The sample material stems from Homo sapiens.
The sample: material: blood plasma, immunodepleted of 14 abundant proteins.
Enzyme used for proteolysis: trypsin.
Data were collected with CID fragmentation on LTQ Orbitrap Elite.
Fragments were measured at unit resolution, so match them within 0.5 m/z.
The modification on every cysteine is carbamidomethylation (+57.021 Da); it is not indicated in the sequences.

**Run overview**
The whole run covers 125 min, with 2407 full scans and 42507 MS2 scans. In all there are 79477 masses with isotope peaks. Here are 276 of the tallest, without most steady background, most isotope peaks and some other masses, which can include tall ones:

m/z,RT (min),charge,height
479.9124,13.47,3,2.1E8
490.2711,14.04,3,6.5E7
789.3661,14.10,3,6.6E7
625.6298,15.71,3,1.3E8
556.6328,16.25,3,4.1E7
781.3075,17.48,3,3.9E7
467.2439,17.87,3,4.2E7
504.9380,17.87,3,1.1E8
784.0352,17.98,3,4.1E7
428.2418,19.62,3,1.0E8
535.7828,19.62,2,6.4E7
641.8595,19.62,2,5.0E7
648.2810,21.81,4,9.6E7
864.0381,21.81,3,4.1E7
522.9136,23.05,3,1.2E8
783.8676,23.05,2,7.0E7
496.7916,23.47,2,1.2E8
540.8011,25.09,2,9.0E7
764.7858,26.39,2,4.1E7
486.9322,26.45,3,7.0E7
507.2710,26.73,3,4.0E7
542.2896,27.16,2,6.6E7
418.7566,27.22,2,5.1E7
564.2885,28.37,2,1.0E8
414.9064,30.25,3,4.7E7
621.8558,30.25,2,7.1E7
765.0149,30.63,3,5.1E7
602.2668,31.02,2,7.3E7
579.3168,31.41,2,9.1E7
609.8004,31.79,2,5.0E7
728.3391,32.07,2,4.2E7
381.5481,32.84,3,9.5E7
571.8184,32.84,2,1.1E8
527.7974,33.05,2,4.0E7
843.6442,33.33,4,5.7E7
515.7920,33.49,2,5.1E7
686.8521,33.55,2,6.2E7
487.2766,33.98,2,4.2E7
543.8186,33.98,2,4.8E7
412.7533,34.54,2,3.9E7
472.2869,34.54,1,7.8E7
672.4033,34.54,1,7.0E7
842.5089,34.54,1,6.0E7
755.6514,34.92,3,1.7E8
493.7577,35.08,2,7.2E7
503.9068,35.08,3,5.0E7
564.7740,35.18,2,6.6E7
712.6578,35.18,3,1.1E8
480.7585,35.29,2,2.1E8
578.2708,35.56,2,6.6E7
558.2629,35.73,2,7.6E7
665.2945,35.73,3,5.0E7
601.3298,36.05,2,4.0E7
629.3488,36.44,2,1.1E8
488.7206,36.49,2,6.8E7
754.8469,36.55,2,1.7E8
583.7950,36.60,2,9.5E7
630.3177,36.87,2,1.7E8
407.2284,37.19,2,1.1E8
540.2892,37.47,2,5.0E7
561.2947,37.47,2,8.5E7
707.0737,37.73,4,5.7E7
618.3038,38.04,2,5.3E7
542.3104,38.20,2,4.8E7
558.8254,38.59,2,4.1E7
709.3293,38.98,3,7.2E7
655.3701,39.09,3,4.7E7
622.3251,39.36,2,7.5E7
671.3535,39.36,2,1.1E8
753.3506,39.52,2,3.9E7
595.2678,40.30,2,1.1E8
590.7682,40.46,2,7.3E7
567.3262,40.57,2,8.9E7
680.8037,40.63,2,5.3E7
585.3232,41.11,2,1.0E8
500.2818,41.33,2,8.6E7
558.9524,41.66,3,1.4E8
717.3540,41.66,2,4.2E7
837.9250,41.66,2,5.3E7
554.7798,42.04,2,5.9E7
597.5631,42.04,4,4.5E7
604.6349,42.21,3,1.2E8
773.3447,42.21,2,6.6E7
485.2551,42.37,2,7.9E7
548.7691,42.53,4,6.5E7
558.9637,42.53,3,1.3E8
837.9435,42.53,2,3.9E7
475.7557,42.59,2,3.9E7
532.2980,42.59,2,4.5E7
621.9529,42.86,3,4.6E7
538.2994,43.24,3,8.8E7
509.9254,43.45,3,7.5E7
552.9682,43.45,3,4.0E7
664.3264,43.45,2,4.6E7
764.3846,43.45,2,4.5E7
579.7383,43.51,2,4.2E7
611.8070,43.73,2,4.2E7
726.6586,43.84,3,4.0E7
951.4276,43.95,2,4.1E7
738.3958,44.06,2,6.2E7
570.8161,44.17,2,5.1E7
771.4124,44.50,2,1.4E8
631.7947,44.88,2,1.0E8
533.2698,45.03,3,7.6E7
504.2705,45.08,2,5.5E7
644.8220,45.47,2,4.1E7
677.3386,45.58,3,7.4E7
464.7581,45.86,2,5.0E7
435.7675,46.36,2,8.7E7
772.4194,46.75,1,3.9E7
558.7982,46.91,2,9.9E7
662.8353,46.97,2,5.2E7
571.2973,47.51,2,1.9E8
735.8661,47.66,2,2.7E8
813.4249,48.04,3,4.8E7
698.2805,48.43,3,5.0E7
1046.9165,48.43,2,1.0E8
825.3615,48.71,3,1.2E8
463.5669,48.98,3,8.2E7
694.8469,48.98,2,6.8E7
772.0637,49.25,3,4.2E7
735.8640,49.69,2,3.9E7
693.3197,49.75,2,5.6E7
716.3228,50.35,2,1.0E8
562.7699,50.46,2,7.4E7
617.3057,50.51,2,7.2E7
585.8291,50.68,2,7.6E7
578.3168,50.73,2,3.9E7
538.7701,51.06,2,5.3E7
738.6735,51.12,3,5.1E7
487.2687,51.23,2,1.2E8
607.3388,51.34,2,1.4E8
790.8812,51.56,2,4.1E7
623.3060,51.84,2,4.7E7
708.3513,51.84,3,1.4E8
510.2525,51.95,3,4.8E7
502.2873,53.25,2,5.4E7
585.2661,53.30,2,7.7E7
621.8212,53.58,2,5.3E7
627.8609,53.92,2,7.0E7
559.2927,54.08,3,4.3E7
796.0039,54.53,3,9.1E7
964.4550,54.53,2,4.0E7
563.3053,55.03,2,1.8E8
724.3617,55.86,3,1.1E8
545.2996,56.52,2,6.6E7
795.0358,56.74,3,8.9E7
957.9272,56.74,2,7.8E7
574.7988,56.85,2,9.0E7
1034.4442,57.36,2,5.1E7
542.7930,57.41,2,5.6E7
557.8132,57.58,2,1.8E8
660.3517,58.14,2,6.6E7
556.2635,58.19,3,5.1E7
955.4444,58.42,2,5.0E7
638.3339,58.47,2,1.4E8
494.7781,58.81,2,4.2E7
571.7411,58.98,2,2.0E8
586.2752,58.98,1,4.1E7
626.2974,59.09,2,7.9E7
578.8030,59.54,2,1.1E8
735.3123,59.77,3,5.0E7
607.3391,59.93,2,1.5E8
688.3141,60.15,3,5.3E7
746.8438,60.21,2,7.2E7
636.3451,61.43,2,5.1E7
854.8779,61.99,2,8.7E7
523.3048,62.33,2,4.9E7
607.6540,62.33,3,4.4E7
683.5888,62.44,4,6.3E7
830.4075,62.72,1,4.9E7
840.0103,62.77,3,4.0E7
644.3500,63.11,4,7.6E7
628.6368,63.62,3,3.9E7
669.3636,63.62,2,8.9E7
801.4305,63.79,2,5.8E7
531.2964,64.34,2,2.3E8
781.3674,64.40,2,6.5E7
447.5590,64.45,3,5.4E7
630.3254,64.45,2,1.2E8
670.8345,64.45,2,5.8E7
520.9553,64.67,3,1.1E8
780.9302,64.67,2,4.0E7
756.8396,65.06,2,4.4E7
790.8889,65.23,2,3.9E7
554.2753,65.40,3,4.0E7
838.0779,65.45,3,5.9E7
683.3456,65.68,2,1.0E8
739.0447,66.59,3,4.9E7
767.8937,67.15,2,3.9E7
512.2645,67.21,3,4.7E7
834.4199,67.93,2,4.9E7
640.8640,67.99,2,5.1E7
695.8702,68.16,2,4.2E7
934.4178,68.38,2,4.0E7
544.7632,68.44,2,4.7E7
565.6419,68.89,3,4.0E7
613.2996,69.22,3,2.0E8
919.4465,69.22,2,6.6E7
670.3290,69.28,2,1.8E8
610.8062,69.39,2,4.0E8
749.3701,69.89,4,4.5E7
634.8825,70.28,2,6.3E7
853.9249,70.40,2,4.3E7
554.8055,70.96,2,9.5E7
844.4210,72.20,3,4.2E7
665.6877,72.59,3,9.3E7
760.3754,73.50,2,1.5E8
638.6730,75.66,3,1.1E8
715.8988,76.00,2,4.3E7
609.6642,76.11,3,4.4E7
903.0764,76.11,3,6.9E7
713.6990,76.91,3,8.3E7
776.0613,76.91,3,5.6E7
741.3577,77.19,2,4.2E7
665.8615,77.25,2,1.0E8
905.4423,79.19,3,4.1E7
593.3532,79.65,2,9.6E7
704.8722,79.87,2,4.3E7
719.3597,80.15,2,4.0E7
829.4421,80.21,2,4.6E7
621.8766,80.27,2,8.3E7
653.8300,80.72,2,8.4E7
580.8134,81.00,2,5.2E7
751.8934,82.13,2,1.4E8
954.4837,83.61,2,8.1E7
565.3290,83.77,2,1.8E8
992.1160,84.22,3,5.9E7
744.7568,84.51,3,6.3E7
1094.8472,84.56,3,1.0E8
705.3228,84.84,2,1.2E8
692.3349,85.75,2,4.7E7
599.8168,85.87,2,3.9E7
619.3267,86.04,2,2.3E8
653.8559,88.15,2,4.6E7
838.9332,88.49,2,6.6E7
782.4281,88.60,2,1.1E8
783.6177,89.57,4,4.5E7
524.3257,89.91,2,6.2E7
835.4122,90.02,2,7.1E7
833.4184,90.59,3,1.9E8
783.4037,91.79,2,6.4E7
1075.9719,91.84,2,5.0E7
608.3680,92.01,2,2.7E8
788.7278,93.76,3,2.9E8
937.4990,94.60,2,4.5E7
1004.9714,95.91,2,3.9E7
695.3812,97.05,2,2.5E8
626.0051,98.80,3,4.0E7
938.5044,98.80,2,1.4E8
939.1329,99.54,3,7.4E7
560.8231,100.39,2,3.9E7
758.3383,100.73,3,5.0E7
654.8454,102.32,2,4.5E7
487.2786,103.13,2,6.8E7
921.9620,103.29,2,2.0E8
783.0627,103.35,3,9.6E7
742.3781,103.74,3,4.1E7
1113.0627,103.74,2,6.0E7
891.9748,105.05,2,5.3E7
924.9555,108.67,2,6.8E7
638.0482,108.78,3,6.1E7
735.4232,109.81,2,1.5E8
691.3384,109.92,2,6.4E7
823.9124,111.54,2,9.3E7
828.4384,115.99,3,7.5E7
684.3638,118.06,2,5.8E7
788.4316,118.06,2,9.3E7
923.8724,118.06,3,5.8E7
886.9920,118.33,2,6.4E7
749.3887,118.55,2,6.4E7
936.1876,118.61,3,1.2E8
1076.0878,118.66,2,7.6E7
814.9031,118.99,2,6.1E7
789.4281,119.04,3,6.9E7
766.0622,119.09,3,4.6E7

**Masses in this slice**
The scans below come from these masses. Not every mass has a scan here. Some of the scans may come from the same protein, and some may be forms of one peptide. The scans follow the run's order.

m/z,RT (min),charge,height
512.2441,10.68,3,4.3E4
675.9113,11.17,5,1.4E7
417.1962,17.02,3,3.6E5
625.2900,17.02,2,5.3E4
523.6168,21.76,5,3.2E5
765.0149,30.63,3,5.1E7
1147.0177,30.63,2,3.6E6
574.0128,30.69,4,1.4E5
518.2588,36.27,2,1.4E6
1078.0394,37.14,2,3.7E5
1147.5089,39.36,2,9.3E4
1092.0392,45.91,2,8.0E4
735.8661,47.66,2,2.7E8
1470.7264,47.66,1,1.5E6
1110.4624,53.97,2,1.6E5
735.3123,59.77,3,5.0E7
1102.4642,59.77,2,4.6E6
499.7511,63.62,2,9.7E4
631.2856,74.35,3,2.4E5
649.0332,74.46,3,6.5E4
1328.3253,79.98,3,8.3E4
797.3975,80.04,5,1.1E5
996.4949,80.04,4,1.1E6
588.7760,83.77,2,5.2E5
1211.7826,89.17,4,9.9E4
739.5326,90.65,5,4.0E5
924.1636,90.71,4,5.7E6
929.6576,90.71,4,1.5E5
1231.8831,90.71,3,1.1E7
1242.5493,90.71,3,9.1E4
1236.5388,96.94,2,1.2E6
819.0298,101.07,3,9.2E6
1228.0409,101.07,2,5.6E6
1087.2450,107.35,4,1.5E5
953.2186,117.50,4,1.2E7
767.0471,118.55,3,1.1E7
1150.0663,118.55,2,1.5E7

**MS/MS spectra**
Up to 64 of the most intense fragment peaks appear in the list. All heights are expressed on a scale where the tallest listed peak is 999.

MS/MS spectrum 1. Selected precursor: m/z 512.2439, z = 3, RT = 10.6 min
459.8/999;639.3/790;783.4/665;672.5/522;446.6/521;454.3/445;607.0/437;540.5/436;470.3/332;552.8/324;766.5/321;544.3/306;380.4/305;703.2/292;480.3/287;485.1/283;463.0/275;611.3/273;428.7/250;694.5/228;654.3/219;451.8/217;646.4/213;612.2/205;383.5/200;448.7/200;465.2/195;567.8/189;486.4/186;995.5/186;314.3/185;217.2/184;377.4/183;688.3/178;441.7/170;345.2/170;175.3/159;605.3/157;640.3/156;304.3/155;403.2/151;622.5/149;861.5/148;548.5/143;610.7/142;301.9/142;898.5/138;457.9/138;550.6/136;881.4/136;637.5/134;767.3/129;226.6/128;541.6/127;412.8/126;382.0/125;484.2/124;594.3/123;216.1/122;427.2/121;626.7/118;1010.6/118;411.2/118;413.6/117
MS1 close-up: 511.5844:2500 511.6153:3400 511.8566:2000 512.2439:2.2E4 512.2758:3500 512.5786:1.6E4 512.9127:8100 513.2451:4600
Best hit: (+27.99)-ERGHMLENHVER
P(correct): 65%
Peak labels: 175.3 y1 | 304.3 y2 | 314.3 b2 | 403.2 y3 | 454.3 b11+++ | 540.5 y4 | 541.6 y4 13C | 611.3 y10++ or a5 | 639.3 b5 | 640.3 b5 13C | 654.3 y5 | 783.4 y6 | 881.4 b7 | 995.5 b8

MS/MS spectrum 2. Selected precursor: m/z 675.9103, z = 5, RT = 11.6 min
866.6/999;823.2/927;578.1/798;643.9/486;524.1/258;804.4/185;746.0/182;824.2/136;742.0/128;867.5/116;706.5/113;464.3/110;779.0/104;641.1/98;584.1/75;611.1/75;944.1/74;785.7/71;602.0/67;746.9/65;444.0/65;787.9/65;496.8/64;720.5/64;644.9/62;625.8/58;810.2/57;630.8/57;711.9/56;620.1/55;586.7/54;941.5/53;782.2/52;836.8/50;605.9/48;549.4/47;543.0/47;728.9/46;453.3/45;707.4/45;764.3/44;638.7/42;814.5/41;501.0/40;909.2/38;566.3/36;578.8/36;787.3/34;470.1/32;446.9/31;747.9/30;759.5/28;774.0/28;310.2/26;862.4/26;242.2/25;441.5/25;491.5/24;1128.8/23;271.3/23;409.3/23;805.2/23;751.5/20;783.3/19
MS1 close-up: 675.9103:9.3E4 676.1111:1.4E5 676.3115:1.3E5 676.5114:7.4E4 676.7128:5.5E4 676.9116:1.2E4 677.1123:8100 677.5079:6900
Best hit: DSPEPGAGLGIGDMAFEGDM(+15.99)GAAGGDGELGSPLRR
P(correct): 55%
Peak labels: 464.3 y8++ | 578.1 y18+++ | 823.2 b17++ | 866.6 y18++

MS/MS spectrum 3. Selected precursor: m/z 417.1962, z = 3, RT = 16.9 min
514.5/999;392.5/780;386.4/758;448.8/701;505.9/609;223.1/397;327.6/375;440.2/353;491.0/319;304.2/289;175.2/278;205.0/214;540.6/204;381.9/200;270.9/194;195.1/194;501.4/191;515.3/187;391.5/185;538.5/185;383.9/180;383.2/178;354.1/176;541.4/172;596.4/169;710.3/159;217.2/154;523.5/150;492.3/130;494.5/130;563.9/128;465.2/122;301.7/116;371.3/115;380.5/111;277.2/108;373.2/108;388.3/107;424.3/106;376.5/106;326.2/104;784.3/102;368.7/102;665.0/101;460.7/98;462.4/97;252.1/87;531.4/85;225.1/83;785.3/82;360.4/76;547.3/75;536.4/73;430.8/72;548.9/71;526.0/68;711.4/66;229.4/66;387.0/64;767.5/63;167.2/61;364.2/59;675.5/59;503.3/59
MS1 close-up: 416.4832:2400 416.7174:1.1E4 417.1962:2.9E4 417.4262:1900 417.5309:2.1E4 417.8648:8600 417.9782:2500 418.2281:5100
Best hit: (+27.99)-GHMLENHVER
P(correct): 85%
Peak labels: 175.2 y1 | 223.1 b2 | 270.9 y4++ | 304.2 y2 | 326.2 a3 | 327.6 y5++ | 354.1 b3 | 392.5 y6++ | 424.3 b7++ | 448.8 y7++ | 514.5 y8++ | 538.5 b9++ | 710.3 b6 | 711.4 b6 13C

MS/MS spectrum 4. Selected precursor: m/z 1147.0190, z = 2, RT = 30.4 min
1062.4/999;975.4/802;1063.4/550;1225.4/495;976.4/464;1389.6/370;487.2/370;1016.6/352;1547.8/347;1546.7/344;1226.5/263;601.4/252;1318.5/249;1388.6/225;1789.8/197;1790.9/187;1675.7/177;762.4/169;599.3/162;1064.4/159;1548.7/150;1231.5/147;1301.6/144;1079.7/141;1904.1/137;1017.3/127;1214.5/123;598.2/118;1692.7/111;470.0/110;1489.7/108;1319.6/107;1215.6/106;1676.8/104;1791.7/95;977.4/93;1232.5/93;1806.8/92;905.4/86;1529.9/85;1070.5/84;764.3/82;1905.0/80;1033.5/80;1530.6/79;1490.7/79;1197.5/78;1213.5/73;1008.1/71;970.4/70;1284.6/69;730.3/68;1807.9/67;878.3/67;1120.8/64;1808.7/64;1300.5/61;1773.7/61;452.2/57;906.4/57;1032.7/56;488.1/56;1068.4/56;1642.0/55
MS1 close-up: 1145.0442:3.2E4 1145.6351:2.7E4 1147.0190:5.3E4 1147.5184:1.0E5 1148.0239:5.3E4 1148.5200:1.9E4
Best hit: FNKNNEGTYYSPNYNPQSR
P(correct): 99%
Peak labels: 487.2 y4 or b4-NH3 | 601.4 y5 | 730.3 b6-NH3 | 764.3 y6 | 878.3 y7 | 905.4 b8 | 906.4 b8 13C | 975.4 y8 | 976.4 y8 13C | 1016.6 y17++ or b17++ | 1062.4 y9 | 1063.4 y9 13C | 1068.4 b9 | 1213.5 b10-H2O | 1214.5 b10-NH3 | 1215.6 b10-NH3 13C | 1225.4 y10 | 1226.5 y10 13C | 1231.5 b10 | 1232.5 b10 13C | 1300.5 b11-H2O | 1301.6 b11-NH3 | 1318.5 b11 | 1319.6 b11 13C | 1388.6 y11 | 1489.7 y12 | 1490.7 y12 13C | 1546.7 y13 | 1547.8 y13 13C | 1675.7 y14 | 1676.8 y14 13C | 1692.7 b14 | 1789.8 y15 | 1790.9 y15 13C | 1806.8 b15 | 1807.9 b15 13C

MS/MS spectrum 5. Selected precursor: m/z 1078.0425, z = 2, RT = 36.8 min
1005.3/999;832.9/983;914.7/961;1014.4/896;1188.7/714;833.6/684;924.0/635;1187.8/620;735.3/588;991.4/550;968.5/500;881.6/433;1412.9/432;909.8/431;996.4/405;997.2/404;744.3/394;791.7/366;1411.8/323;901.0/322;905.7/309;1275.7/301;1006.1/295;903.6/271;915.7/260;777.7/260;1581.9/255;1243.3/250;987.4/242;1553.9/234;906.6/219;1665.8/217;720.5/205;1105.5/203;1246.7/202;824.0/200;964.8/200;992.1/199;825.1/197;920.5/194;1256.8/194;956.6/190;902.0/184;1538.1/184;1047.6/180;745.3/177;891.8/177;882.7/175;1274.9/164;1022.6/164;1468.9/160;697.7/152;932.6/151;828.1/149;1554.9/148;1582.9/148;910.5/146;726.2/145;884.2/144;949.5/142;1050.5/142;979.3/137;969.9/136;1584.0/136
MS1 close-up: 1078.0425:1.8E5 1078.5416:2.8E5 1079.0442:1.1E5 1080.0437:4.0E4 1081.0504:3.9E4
Best hit: NLASRPYTFHSHGITYYK
P(correct): 99%
Peak labels: 744.3 y6 | 745.3 y6 13C | 791.7 b14++ | 881.6 y7 | 882.7 y7 13C | 903.6 b8 | 964.8 y16++ | 968.5 y8 | 1005.3 b17++ | 1050.5 b9 | 1105.5 y9 | 1187.8 b10 | 1256.8 b11-H2O | 1274.9 b11 | 1411.8 b12 | 1468.9 b13 | 1581.9 b14 | 1582.9 b14 13C

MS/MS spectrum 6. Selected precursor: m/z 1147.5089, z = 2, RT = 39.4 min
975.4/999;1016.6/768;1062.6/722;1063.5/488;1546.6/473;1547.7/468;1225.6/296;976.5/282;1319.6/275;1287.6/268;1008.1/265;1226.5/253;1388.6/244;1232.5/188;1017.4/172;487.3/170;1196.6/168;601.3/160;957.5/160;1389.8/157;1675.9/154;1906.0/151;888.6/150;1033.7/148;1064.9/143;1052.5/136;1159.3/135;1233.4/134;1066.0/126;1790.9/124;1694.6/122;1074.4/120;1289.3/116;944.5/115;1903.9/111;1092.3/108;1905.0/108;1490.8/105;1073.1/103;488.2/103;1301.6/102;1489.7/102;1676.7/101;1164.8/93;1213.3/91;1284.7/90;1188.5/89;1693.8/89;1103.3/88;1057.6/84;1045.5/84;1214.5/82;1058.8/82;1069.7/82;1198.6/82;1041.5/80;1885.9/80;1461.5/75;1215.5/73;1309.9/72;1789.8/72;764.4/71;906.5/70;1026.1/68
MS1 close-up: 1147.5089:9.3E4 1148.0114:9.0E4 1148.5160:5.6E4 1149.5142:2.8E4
Against scan 4, this peptide measures about 0.98 Da heavier. The peaks in common include scan 4's y6, y8, y9, y10, y11, y12 and y13.
Best hit: FN(+0.98)KNNEGTYYSPNYNPQSR
P(correct): 60%
Alternatives: FNKNN(+0.98)EGTYYSPNYNPQSR - 20%; FNKN(+0.98)NEGTYYSPNYNPQSR - 10%
Peak labels (first sequence): 487.3 y4 or b4-H2O | 601.3 y5 or b5-H2O | 764.4 y6 | 906.5 b8 | 957.5 y8-H2O | 975.4 y8 | 976.5 y8 13C | 1016.6 y17++ | 1041.5 a9 | 1045.5 y9-NH3 | 1052.5 b9-NH3 | 1062.6 y9 | 1063.5 y9 13C | 1225.6 y10 | 1226.5 y10 13C | 1232.5 b10 | 1233.4 b10 13C | 1301.6 b11-H2O | 1319.6 b11 | 1388.6 y11 | 1389.8 y11 13C | 1489.7 y12 | 1490.8 y12 13C | 1546.6 y13 | 1547.7 y13 13C | 1693.8 b14 | 1885.9 y16-H2O | 1903.9 y16 | 1905.0 y16 13C

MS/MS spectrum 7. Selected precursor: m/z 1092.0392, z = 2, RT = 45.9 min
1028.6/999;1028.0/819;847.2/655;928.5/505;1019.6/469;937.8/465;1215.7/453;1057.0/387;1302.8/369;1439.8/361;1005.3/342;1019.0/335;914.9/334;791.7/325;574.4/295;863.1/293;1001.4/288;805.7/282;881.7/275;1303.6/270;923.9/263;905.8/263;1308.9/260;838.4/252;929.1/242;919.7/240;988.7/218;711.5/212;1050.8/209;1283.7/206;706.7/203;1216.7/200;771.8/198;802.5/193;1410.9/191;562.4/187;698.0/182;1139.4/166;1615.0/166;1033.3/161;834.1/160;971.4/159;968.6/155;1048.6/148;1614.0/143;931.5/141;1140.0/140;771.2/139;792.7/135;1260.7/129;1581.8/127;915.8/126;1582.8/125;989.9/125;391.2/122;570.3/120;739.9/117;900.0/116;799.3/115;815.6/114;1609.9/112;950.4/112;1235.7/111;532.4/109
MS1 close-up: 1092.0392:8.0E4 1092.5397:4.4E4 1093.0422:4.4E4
Relative to scan 5, the neutral mass is about 27.99 Da heavier. Recurring here: that scan's y8. Shifted by that mass: that scan's b8 to 931.5, b10 to 1215.7, b11 to 1302.8, b12 to 1439.8, b14 to 1609.9.
Best hit: (+27.99)-NLASRPYTFHSHGITYYK
P(correct): 85%
Peak labels: 570.3 b5 | 574.4 y4 | 802.5 a7 | 805.7 b14++ | 931.5 b8 | 937.8 b16++ | 968.6 y8 | 1019.0 b17++ | 1215.7 b10 | 1216.7 b10 13C | 1235.7 y10-NH3 | 1302.8 b11 | 1303.6 b11 13C | 1439.8 b12 | 1609.9 b14 | 1614.0 y13 | 1615.0 y13 13C

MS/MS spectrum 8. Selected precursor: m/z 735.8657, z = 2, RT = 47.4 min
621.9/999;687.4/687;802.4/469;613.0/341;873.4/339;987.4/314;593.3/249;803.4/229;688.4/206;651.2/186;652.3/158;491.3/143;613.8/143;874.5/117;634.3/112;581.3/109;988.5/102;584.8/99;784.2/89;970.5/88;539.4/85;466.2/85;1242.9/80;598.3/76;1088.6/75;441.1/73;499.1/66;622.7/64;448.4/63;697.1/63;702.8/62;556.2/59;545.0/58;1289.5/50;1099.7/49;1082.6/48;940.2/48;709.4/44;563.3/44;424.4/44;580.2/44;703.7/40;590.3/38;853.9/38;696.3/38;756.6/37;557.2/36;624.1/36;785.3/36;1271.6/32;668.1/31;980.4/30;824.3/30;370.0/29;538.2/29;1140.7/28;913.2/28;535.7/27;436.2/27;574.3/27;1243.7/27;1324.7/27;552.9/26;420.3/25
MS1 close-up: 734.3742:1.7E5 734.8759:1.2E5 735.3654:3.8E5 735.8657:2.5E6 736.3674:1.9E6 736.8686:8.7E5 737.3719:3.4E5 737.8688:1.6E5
Best hit: EVGPTNADPVCLAK
P(correct): 99%
Peak labels: 466.2 b5-H2O | 491.3 y4 | 580.2 b6-H2O | 581.3 b6-NH3 | 590.3 y5 | 593.3 y11++ | 598.3 b6 | 613.0 y12-H2O++ | 621.9 y12++ | 651.2 b7-H2O | 687.4 y6 | 688.4 y6 13C | 784.2 b8 | 802.4 y7 | 803.4 y7 13C | 873.4 y8 | 874.5 y8 13C | 970.5 y9-NH3 | 980.4 b10 | 987.4 y9 | 988.5 y9 13C | 1088.6 y10 | 1140.7 b11

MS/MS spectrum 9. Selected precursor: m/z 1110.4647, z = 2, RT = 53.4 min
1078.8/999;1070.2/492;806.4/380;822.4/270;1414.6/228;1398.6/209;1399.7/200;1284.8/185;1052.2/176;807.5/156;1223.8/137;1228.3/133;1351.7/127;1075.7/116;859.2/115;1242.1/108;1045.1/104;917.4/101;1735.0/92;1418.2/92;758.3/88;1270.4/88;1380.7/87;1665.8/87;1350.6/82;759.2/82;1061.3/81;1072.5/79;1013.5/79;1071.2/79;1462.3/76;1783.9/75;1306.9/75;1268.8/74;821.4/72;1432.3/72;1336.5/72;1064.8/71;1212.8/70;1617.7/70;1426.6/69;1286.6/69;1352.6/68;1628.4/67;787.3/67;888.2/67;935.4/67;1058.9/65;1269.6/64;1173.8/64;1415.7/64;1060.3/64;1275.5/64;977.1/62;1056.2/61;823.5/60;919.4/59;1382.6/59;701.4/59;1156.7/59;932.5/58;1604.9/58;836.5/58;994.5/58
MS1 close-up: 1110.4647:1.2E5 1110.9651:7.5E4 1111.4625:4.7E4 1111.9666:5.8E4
Best hit: MHSM(+15.99)NGFMYGNQPGLTMCK
P(correct): 40%
Alternatives: MHSMNGFMYGNQPGLTM(+15.99)CK - 20%; M(+15.99)HSMNGFMYGNQPGLTMCK - 20%; MHSMNGFM(+15.99)YGNQPGLTMCK - 10%
Peak labels (first sequence): 806.4 y7 | 807.5 y7 13C | 821.4 b7 | 917.4 y8-NH3 | 935.4 b8-NH3 | 1045.1 y18++ | 1268.8 y11 | 1286.6 b11 | 1382.6 y12-NH3 | 1414.6 b12 | 1415.7 b12 13C

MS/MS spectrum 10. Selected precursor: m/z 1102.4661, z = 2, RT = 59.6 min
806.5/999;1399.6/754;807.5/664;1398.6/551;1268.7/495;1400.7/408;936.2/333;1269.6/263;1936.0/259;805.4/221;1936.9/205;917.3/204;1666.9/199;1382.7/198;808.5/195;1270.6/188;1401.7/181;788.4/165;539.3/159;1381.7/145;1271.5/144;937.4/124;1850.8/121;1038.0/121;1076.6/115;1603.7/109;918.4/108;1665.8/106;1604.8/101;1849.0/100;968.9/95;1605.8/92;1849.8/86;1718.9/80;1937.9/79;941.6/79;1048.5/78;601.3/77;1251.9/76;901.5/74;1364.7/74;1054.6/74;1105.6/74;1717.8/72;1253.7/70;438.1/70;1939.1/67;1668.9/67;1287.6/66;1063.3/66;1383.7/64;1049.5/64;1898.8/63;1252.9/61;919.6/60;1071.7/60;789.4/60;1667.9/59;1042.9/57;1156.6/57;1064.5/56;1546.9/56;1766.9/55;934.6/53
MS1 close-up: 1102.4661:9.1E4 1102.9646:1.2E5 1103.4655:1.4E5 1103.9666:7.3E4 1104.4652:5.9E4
Best hit: MHSMNGFMYGNQPGLTMCK
P(correct): 99%
Peak labels: 438.1 y3 | 539.3 y4 | 601.3 b5 | 788.4 b7-NH3 or y7-H2O | 805.4 b7 | 806.5 y7 | 807.5 y7 13C | 934.6 y8 | 936.2 b8 | 937.4 b8 13C | 968.9 y17++ | 1048.5 y9 | 1049.5 y9 13C | 1105.6 y10 | 1156.6 b10 | 1268.7 y11 | 1269.6 y11 13C | 1270.6 b11 | 1271.5 b11 13C | 1381.7 y12-H2O or b12-NH3 | 1382.7 y12-NH3 | 1383.7 y12-NH3 13C | 1398.6 b12 | 1399.6 y12 | 1400.7 y12 13C | 1603.7 y14 | 1604.8 y14 13C | 1665.8 b15 | 1717.8 y15 | 1718.9 y15 13C | 1766.9 b16 | 1849.0 y16 | 1936.0 y17 | 1936.9 y17 13C

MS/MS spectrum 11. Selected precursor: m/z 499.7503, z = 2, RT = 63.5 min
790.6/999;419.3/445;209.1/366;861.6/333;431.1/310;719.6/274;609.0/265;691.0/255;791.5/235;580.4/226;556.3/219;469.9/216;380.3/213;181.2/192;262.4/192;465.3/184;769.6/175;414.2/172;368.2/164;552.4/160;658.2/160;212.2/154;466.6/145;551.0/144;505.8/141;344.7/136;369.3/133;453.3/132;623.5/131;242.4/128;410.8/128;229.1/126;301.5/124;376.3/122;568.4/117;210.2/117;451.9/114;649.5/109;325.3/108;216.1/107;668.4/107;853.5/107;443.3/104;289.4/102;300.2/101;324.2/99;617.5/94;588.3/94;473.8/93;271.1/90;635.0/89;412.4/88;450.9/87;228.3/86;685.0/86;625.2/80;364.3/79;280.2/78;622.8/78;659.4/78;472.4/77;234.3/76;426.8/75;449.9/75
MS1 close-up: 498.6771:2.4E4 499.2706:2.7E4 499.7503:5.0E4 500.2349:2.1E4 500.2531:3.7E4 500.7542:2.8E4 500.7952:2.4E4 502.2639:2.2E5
Best hit: HAAYHPFR
P(correct): 99%
Peak labels: 181.2 a2 | 209.1 b2 | 280.2 b3 | 419.3 y3 | 431.1 y7++ | 443.3 b4 | 556.3 y4 | 580.4 b5 | 719.6 y5 | 790.6 y6 | 791.5 y6 13C | 861.6 y7

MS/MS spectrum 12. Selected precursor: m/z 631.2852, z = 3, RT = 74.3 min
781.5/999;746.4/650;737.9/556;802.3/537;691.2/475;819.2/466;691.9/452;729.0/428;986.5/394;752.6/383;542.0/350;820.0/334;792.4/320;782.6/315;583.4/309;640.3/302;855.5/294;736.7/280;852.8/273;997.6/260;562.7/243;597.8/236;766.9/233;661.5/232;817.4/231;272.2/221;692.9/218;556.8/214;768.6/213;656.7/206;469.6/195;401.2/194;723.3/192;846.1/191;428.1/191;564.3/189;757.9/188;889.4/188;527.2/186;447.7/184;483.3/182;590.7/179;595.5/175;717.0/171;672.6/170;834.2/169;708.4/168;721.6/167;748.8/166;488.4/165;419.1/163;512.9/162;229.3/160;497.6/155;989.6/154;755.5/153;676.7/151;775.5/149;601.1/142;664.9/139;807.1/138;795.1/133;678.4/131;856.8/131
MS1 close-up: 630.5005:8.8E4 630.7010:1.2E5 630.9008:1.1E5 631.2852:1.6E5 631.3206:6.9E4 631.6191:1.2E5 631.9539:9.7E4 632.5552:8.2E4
Best hit: (+27.99)-FDHVITNMNNNYEPR
P(correct): 85%
Peak labels: 272.2 y2 | 401.2 y3 | 428.1 b3 or b7++ | 527.2 b4 | 542.0 b9-H2O++ | 564.3 y4 | 640.3 b5 | 664.9 b11++ | 678.4 y5 | 723.3 b6-H2O | 746.4 b12++ | 792.4 y6 | 855.5 b7 | 986.5 b8

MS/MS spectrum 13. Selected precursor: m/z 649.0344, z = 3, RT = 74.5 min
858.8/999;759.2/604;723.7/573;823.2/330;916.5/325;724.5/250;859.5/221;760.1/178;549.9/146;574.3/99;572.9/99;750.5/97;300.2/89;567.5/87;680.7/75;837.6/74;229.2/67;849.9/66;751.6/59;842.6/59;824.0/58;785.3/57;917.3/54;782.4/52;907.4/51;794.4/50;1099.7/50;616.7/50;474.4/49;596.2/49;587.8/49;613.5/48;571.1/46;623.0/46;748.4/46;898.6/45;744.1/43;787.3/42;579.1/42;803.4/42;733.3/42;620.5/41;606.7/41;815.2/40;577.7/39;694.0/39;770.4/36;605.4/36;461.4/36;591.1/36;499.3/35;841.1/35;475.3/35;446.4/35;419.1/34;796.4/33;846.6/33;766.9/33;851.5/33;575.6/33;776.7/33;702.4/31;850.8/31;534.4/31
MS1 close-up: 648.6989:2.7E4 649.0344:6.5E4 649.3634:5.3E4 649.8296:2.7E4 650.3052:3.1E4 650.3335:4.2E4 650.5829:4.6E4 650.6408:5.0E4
Best hit: LDAQASFLPKELAAQTIK isolated at M+1
P(correct): 99%
Peak labels: 229.2 b2 | 300.2 b3 | 499.3 b5 | 549.9 y10++ | 572.9 y16+++ | 723.7 y13++ | 733.3 b7 | 759.2 y14++ | 823.2 y15++ | 858.8 y16++ | 916.5 y17++

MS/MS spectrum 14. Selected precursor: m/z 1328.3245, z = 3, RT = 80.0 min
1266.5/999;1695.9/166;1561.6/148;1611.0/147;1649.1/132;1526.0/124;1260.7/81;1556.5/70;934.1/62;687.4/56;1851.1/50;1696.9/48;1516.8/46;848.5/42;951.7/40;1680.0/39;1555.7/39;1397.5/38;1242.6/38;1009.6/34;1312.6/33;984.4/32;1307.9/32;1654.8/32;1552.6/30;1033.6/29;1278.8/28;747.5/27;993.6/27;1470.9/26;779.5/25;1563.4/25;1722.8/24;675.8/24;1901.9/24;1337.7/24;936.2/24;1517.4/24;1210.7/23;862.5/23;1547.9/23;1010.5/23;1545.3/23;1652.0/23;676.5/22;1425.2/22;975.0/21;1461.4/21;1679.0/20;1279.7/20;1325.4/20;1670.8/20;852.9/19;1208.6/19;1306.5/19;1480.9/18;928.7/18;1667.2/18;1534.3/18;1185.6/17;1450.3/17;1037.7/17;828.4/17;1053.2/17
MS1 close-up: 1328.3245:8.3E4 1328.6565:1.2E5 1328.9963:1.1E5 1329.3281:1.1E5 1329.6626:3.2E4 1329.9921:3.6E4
Best hit: SVPPSASHVAPTETFTYEWTVPKEVGPTNADPVCLAK
P(correct): 90%
Peak labels: 687.4 y6 | 848.5 y16++ | 862.5 b9 | 1185.6 y11 | 1260.7 b13 | 1266.5 y35+++ | 1470.9 y14 | 1526.0 y27++ | 1555.7 b29++ | 1561.6 y28++ | 1611.0 y29++ | 1649.1 b31++ | 1695.9 y16 | 1696.9 y16 13C | 1722.8 y31++ | 1901.9 b18

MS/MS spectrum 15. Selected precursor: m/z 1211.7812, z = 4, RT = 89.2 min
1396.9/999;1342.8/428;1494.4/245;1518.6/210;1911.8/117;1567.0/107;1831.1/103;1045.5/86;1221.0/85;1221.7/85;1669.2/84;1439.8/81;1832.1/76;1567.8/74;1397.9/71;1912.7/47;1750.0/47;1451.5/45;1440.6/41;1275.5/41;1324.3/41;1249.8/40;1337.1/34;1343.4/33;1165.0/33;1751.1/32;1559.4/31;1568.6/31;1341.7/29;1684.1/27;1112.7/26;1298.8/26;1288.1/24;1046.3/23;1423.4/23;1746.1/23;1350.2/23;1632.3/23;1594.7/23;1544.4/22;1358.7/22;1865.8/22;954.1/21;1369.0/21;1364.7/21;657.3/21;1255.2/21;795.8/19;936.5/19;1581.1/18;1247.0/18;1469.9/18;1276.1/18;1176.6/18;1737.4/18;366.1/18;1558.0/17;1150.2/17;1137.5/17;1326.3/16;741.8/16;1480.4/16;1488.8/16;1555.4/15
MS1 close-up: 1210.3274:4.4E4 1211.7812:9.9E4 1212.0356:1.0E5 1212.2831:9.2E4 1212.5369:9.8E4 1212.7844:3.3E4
Best hit: no reliable match

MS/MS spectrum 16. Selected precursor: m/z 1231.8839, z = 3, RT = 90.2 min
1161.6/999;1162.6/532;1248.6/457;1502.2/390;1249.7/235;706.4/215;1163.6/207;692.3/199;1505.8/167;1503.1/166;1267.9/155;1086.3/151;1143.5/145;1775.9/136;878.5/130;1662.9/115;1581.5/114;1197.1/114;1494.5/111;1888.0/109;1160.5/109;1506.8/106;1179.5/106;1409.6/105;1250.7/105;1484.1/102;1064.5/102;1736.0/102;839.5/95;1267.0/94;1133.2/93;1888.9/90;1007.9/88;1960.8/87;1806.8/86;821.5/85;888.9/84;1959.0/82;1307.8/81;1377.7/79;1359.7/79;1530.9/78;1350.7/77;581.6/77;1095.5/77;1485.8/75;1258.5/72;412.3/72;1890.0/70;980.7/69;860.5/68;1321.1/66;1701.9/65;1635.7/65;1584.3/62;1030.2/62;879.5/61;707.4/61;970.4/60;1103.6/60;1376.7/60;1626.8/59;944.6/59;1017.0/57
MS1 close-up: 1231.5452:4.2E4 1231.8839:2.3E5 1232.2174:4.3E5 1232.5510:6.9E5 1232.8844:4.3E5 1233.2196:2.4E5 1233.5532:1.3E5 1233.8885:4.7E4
Best hit: ADDKVYPGEQYTYMLLATEEQSPGEGDGNCVTR
P(correct): 99%
Peak labels: 412.3 b4-H2O | 581.6 y11++ | 692.3 b6 | 706.4 y6 | 707.4 y6 13C | 821.5 y7 | 860.5 y8-H2O | 878.5 y8 | 879.5 y8 13C | 944.6 b16++ | 1017.0 y19++ | 1064.5 y10 | 1086.3 b19-H2O++ | 1103.6 b10 | 1143.5 y11-H2O | 1161.6 y11 | 1162.6 y11 13C | 1248.6 y12 | 1249.7 y12 13C | 1267.0 b22++ | 1350.7 b12-NH3 | 1359.7 y13-NH3 | 1376.7 y13 | 1485.8 b27-H2O++ | 1505.8 y14 | 1506.8 y14 13C | 1530.9 b13 | 1806.8 y17 | 1888.0 b16 | 1888.9 b16 13C | 1959.0 b17

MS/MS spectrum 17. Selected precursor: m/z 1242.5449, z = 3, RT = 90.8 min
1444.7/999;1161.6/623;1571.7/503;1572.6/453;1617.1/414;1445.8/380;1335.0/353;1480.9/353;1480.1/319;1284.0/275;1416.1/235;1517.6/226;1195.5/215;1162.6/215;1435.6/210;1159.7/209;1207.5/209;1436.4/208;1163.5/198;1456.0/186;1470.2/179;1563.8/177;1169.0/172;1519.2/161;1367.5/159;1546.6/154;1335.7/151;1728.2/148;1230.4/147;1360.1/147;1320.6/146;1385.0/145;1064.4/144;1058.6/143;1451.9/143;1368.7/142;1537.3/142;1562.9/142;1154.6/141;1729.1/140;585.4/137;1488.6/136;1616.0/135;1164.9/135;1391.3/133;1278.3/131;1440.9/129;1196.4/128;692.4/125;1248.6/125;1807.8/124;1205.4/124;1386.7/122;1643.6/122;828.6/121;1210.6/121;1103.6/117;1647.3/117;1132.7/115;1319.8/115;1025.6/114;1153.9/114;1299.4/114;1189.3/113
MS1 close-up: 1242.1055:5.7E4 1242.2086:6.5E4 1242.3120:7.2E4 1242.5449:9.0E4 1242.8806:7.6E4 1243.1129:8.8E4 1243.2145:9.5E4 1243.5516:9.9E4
Best hit: no reliable match

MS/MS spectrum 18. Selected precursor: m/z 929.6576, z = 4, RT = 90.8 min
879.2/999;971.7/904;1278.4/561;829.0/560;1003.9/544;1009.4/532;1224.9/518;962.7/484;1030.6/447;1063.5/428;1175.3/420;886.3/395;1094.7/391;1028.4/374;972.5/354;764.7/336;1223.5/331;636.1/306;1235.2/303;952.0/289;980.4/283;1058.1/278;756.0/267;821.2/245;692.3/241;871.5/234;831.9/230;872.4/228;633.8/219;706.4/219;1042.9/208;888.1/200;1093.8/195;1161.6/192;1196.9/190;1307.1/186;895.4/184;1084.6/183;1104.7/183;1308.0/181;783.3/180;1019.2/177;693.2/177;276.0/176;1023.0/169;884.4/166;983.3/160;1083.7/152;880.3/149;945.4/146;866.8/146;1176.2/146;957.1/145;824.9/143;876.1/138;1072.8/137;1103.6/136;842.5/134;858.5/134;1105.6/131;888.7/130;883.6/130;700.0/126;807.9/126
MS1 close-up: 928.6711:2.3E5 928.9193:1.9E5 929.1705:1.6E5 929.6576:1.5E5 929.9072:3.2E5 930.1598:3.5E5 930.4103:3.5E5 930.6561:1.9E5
Best hit: unassigned

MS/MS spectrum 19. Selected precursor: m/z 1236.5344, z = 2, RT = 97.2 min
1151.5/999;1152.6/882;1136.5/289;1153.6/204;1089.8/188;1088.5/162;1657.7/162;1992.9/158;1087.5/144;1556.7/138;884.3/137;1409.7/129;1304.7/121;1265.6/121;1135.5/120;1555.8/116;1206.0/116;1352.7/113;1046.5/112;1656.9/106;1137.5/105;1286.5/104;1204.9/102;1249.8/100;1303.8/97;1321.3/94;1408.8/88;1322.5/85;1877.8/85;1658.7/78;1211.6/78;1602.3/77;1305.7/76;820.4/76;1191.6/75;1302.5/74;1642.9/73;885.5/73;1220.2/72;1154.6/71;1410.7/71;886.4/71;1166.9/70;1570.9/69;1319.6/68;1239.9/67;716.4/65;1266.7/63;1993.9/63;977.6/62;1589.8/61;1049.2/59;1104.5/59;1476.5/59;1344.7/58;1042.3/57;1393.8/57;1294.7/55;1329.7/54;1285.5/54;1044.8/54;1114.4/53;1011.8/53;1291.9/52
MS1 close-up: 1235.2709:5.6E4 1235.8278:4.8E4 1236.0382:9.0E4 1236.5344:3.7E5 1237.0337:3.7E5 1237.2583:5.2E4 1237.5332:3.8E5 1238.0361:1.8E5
Best hit: MYSVN(+0.98)GYTFGSLPGLSM(+15.99)CAEDR
P(correct): 30%
Peak labels: 884.3 y7 | 1046.5 b9-H2O | 1089.8 y20++ | 1104.5 b10-NH3 | 1151.5 y10 | 1152.6 y10 13C | 1191.6 b11-NH3 | 1303.8 b12-H2O | 1304.7 b12-NH3 | 1305.7 b12-NH3 13C | 1408.8 y13 | 1555.8 y14 | 1556.7 y14 13C | 1570.9 b15-H2O | 1656.9 y15 | 1657.7 b16-H2O

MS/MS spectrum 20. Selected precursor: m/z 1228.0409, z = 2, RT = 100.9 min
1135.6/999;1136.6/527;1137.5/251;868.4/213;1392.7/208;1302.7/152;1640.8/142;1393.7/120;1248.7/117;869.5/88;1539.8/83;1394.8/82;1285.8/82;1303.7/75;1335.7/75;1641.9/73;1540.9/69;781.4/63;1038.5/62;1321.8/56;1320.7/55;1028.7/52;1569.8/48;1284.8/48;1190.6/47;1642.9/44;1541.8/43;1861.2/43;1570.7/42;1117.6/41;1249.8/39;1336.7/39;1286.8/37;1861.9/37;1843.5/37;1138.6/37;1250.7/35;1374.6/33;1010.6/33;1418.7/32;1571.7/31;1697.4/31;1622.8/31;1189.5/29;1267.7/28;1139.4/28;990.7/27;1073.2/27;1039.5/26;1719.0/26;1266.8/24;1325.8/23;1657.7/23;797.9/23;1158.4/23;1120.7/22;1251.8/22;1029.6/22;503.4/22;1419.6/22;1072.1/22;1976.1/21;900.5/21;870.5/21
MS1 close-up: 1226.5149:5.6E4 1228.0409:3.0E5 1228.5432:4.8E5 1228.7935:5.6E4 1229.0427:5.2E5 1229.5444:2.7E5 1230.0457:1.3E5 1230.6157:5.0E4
Best hit: MYSVNGYTFGSLPGLSMCAEDR
P(correct): 90%
Peak labels: 781.4 y6 | 868.4 y7 | 869.5 y7 13C | 1038.5 y9 | 1039.5 y9 13C | 1117.6 y10-H2O | 1135.6 y10 | 1136.6 y10 13C | 1189.5 b11-H2O | 1190.6 b11-NH3 | 1248.7 y11 | 1249.8 y11 13C | 1302.7 b12-H2O | 1320.7 b12 | 1321.8 b12 13C | 1335.7 y12 | 1336.7 y12 13C | 1374.6 y13-H2O | 1392.7 y13 | 1393.7 y13 13C | 1539.8 y14 | 1540.9 y14 13C | 1569.8 b15-H2O | 1622.8 y15-H2O | 1640.8 y15 | 1641.9 y15 13C | 1657.7 b16-NH3

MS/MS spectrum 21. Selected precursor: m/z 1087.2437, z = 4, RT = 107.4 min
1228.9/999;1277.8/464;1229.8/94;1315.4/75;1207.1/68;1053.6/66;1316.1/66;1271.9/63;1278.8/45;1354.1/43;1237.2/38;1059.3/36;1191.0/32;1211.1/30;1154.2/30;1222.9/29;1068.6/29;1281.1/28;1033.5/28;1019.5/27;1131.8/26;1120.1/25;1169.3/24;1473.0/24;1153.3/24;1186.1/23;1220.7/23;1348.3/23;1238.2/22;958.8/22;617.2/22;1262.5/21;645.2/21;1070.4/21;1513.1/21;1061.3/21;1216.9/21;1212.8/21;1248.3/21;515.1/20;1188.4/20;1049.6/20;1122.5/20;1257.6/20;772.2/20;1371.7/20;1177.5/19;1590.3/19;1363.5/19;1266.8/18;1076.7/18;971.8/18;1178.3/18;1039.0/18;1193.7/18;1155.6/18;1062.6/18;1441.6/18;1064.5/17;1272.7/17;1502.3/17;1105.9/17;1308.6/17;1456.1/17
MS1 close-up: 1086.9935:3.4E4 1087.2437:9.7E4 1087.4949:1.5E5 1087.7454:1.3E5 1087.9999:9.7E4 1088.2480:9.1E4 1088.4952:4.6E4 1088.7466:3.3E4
Best hit: DTANLFPQTSLTLHM(+15.99)WPDTEGTFNVECLTTDHYTGGMK isolated at M+1
P(correct): 60%
Peak labels: 515.1 b5 | 1228.9 y32+++ | 1277.8 y33+++

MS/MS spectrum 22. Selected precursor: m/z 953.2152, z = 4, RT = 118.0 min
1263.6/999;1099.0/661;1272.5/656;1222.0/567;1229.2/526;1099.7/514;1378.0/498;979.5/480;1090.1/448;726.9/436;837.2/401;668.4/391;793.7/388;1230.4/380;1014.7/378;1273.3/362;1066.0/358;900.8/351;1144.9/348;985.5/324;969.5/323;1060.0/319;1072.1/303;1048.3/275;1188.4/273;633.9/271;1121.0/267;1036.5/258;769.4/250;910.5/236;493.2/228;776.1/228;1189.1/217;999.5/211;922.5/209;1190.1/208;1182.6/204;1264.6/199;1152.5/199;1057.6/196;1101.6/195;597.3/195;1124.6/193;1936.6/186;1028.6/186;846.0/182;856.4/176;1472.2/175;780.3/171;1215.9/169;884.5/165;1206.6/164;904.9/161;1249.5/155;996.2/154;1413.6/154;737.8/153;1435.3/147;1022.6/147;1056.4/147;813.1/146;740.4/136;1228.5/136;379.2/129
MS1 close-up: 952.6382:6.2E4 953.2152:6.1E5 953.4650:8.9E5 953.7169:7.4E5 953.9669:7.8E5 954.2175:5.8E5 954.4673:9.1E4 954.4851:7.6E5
Best hit: FATTFYQHLADSKNDN(+0.98)DNIFLSPLSISTAFAMTK
P(correct): 40%
Alternatives: FATTFYQHLADSKN(+0.98)DNDNIFLSPLSISTAFAMTK - 35%; FATTFYQ(+0.98)HLADSKNDNDNIFLSPLSISTAFAMTK - 10%; FATTFYQHLADSKNDNDN(+0.98)IFLSPLSISTAFAMTK - 10%
Peak labels (first sequence): 379.2 y3 | 597.3 y5 | 633.9 y12++ | 668.4 y6 | 769.4 y7 | 813.1 b14++ | 856.4 y8 | 969.5 y9 | 985.5 b17++ | 996.2 b8 | 1014.7 b27+++ | 1036.5 y19++ | 1048.3 b28+++ | 1056.4 y10 | 1072.1 b29+++ | 1090.1 b19-H2O++ | 1099.0 b19++ | 1121.0 b30+++ | 1144.9 b31+++ | 1152.5 y11-NH3 or a10 | 1188.4 b32+++ | 1222.0 y33+++ or b33+++ | 1229.2 b21++ | 1263.6 b22-H2O++ | 1272.5 b22++ | 1378.0 b24++

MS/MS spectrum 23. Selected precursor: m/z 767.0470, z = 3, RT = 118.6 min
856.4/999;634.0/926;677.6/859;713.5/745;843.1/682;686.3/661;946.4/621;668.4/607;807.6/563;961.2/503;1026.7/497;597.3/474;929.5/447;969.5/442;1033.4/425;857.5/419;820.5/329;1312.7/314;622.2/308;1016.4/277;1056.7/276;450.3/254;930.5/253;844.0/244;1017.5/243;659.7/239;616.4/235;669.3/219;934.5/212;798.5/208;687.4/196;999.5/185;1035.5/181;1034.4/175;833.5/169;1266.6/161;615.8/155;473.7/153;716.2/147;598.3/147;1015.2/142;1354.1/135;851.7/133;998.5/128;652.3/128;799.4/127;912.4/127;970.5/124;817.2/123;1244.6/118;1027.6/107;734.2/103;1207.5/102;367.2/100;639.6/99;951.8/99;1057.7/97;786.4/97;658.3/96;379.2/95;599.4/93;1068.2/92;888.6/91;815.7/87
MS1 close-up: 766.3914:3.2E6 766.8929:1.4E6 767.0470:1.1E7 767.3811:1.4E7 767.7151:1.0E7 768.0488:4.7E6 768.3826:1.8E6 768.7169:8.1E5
Best hit: NDNDNIFLSPLSISTAFAMTK
P(correct): 99%
Peak labels: 379.2 y3 | 450.3 y4 | 597.3 y5 | 598.3 y5 13C | 622.2 b11++ | 634.0 y12++ | 658.3 a6 | 668.4 y6 | 669.3 y6 13C | 677.6 y13++ | 686.3 b6 | 687.4 b6 13C | 713.5 b13-H2O++ | 734.2 y14++ | 807.6 y15++ | 843.1 b16-H2O++ | 856.4 y8 | 857.5 y8 13C | 929.5 b8-NH3 | 930.5 b8-NH3 13C | 946.4 b8 | 961.2 b18++ | 969.5 y9 | 970.5 y9 13C | 1016.4 b9-NH3 | 1026.7 b19++ | 1033.4 b9 | 1034.4 b9 13C | 1035.5 y19++ | 1056.7 y10 | 1057.7 y10 13C | 1068.2 b20-H2O++ | 1266.6 y12

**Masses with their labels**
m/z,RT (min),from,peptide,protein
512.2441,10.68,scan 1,(+27.99)-ERGHMLENHVER (uncertain),"ITIH1, if the peptide is right"
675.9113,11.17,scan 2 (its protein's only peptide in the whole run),DSPEPGAGLGIGDMAFEGDM(+15.99)GAAGGDGELGSPLRR (uncertain),"PSD2, if the peptide is right (rests on one peptide)"
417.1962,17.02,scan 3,(+27.99)-GHMLENHVER,ITIH1
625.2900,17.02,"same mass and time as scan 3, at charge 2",(+27.99)-GHMLENHVER,ITIH1
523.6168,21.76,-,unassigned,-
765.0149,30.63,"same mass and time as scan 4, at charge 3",FNKNNEGTYYSPNYNPQSR,CP
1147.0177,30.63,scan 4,FNKNNEGTYYSPNYNPQSR,CP
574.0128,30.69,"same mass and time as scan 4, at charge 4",FNKNNEGTYYSPNYNPQSR,CP
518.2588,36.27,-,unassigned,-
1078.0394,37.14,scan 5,NLASRPYTFHSHGITYYK,CP
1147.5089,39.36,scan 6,FN(+0.98)KNNEGTYYSPNYNPQSR (site uncertain),CP
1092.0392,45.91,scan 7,(+27.99)-NLASRPYTFHSHGITYYK,CP
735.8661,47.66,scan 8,EVGPTNADPVCLAK,CP
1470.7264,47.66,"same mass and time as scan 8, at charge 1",EVGPTNADPVCLAK,CP
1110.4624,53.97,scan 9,MHSM(+15.99)NGFMYGNQPGLTMCK (site uncertain),CP
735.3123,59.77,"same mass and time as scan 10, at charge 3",MHSMNGFMYGNQPGLTMCK,CP
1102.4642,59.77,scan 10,MHSMNGFMYGNQPGLTMCK,CP
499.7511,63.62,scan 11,HAAYHPFR,ITIH4
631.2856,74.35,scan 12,(+27.99)-FDHVITNMNNNYEPR,C1QB
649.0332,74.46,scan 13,LDAQASFLPKELAAQTIK isolated at M+1,ITIH1
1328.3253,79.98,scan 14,SVPPSASHVAPTETFTYEWTVPKEVGPTNADPVCLAK,CP
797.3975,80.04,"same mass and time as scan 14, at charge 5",SVPPSASHVAPTETFTYEWTVPKEVGPTNADPVCLAK,CP
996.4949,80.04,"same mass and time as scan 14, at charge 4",SVPPSASHVAPTETFTYEWTVPKEVGPTNADPVCLAK,CP
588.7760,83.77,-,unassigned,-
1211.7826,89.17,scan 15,unassigned,-
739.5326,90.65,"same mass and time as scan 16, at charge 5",ADDKVYPGEQYTYMLLATEEQSPGEGDGNCVTR,CP
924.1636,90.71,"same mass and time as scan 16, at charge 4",ADDKVYPGEQYTYMLLATEEQSPGEGDGNCVTR,CP
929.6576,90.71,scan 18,unassigned,-
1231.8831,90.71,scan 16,ADDKVYPGEQYTYMLLATEEQSPGEGDGNCVTR,CP
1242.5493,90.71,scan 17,unassigned,-
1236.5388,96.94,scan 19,MYSVN(+0.98)GYTFGSLPGLSM(+15.99)CAEDR (only a guess),"CP, if the peptide is right"
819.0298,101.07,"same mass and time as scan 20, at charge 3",MYSVNGYTFGSLPGLSMCAEDR,CP
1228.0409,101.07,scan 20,MYSVNGYTFGSLPGLSMCAEDR,CP
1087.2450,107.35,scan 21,DTANLFPQTSLTLHM(+15.99)WPDTEGTFNVECLTTDHYTGGMK isolated at M+1 (uncertain),"CP, if the peptide is right"
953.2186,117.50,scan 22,FATTFYQHLADSKNDN(+0.98)DNIFLSPLSISTAFAMTK (site uncertain),SERPINC1
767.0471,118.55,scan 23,NDNDNIFLSPLSISTAFAMTK,SERPINC1
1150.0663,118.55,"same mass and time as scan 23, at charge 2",NDNDNIFLSPLSISTAFAMTK,SERPINC1

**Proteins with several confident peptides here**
- Scans 3 and 13: 2 peptides of Inter-alpha-trypsin inhibitor heavy chain H1 (ITIH1, P19827). These scans cover residues 205-222 and 555-564 of its 911 residues. Scan 1 may belong here too.
- Scans 4, 5, 6, 7, 8, 9, 10, 14, 16 and 20: 7 peptides of Ceruloplasmin (CP, P00450). These scans cover residues 111-128, 145-177, 259-280, 482-537 and 620-638 of its 1065 residues. Scans 19 and 21 may belong here too.
- Scans 22 and 23: 2 peptides of Antithrombin-III (SERPINC1, P01008). These scans cover residues 90-123 of its 464 residues.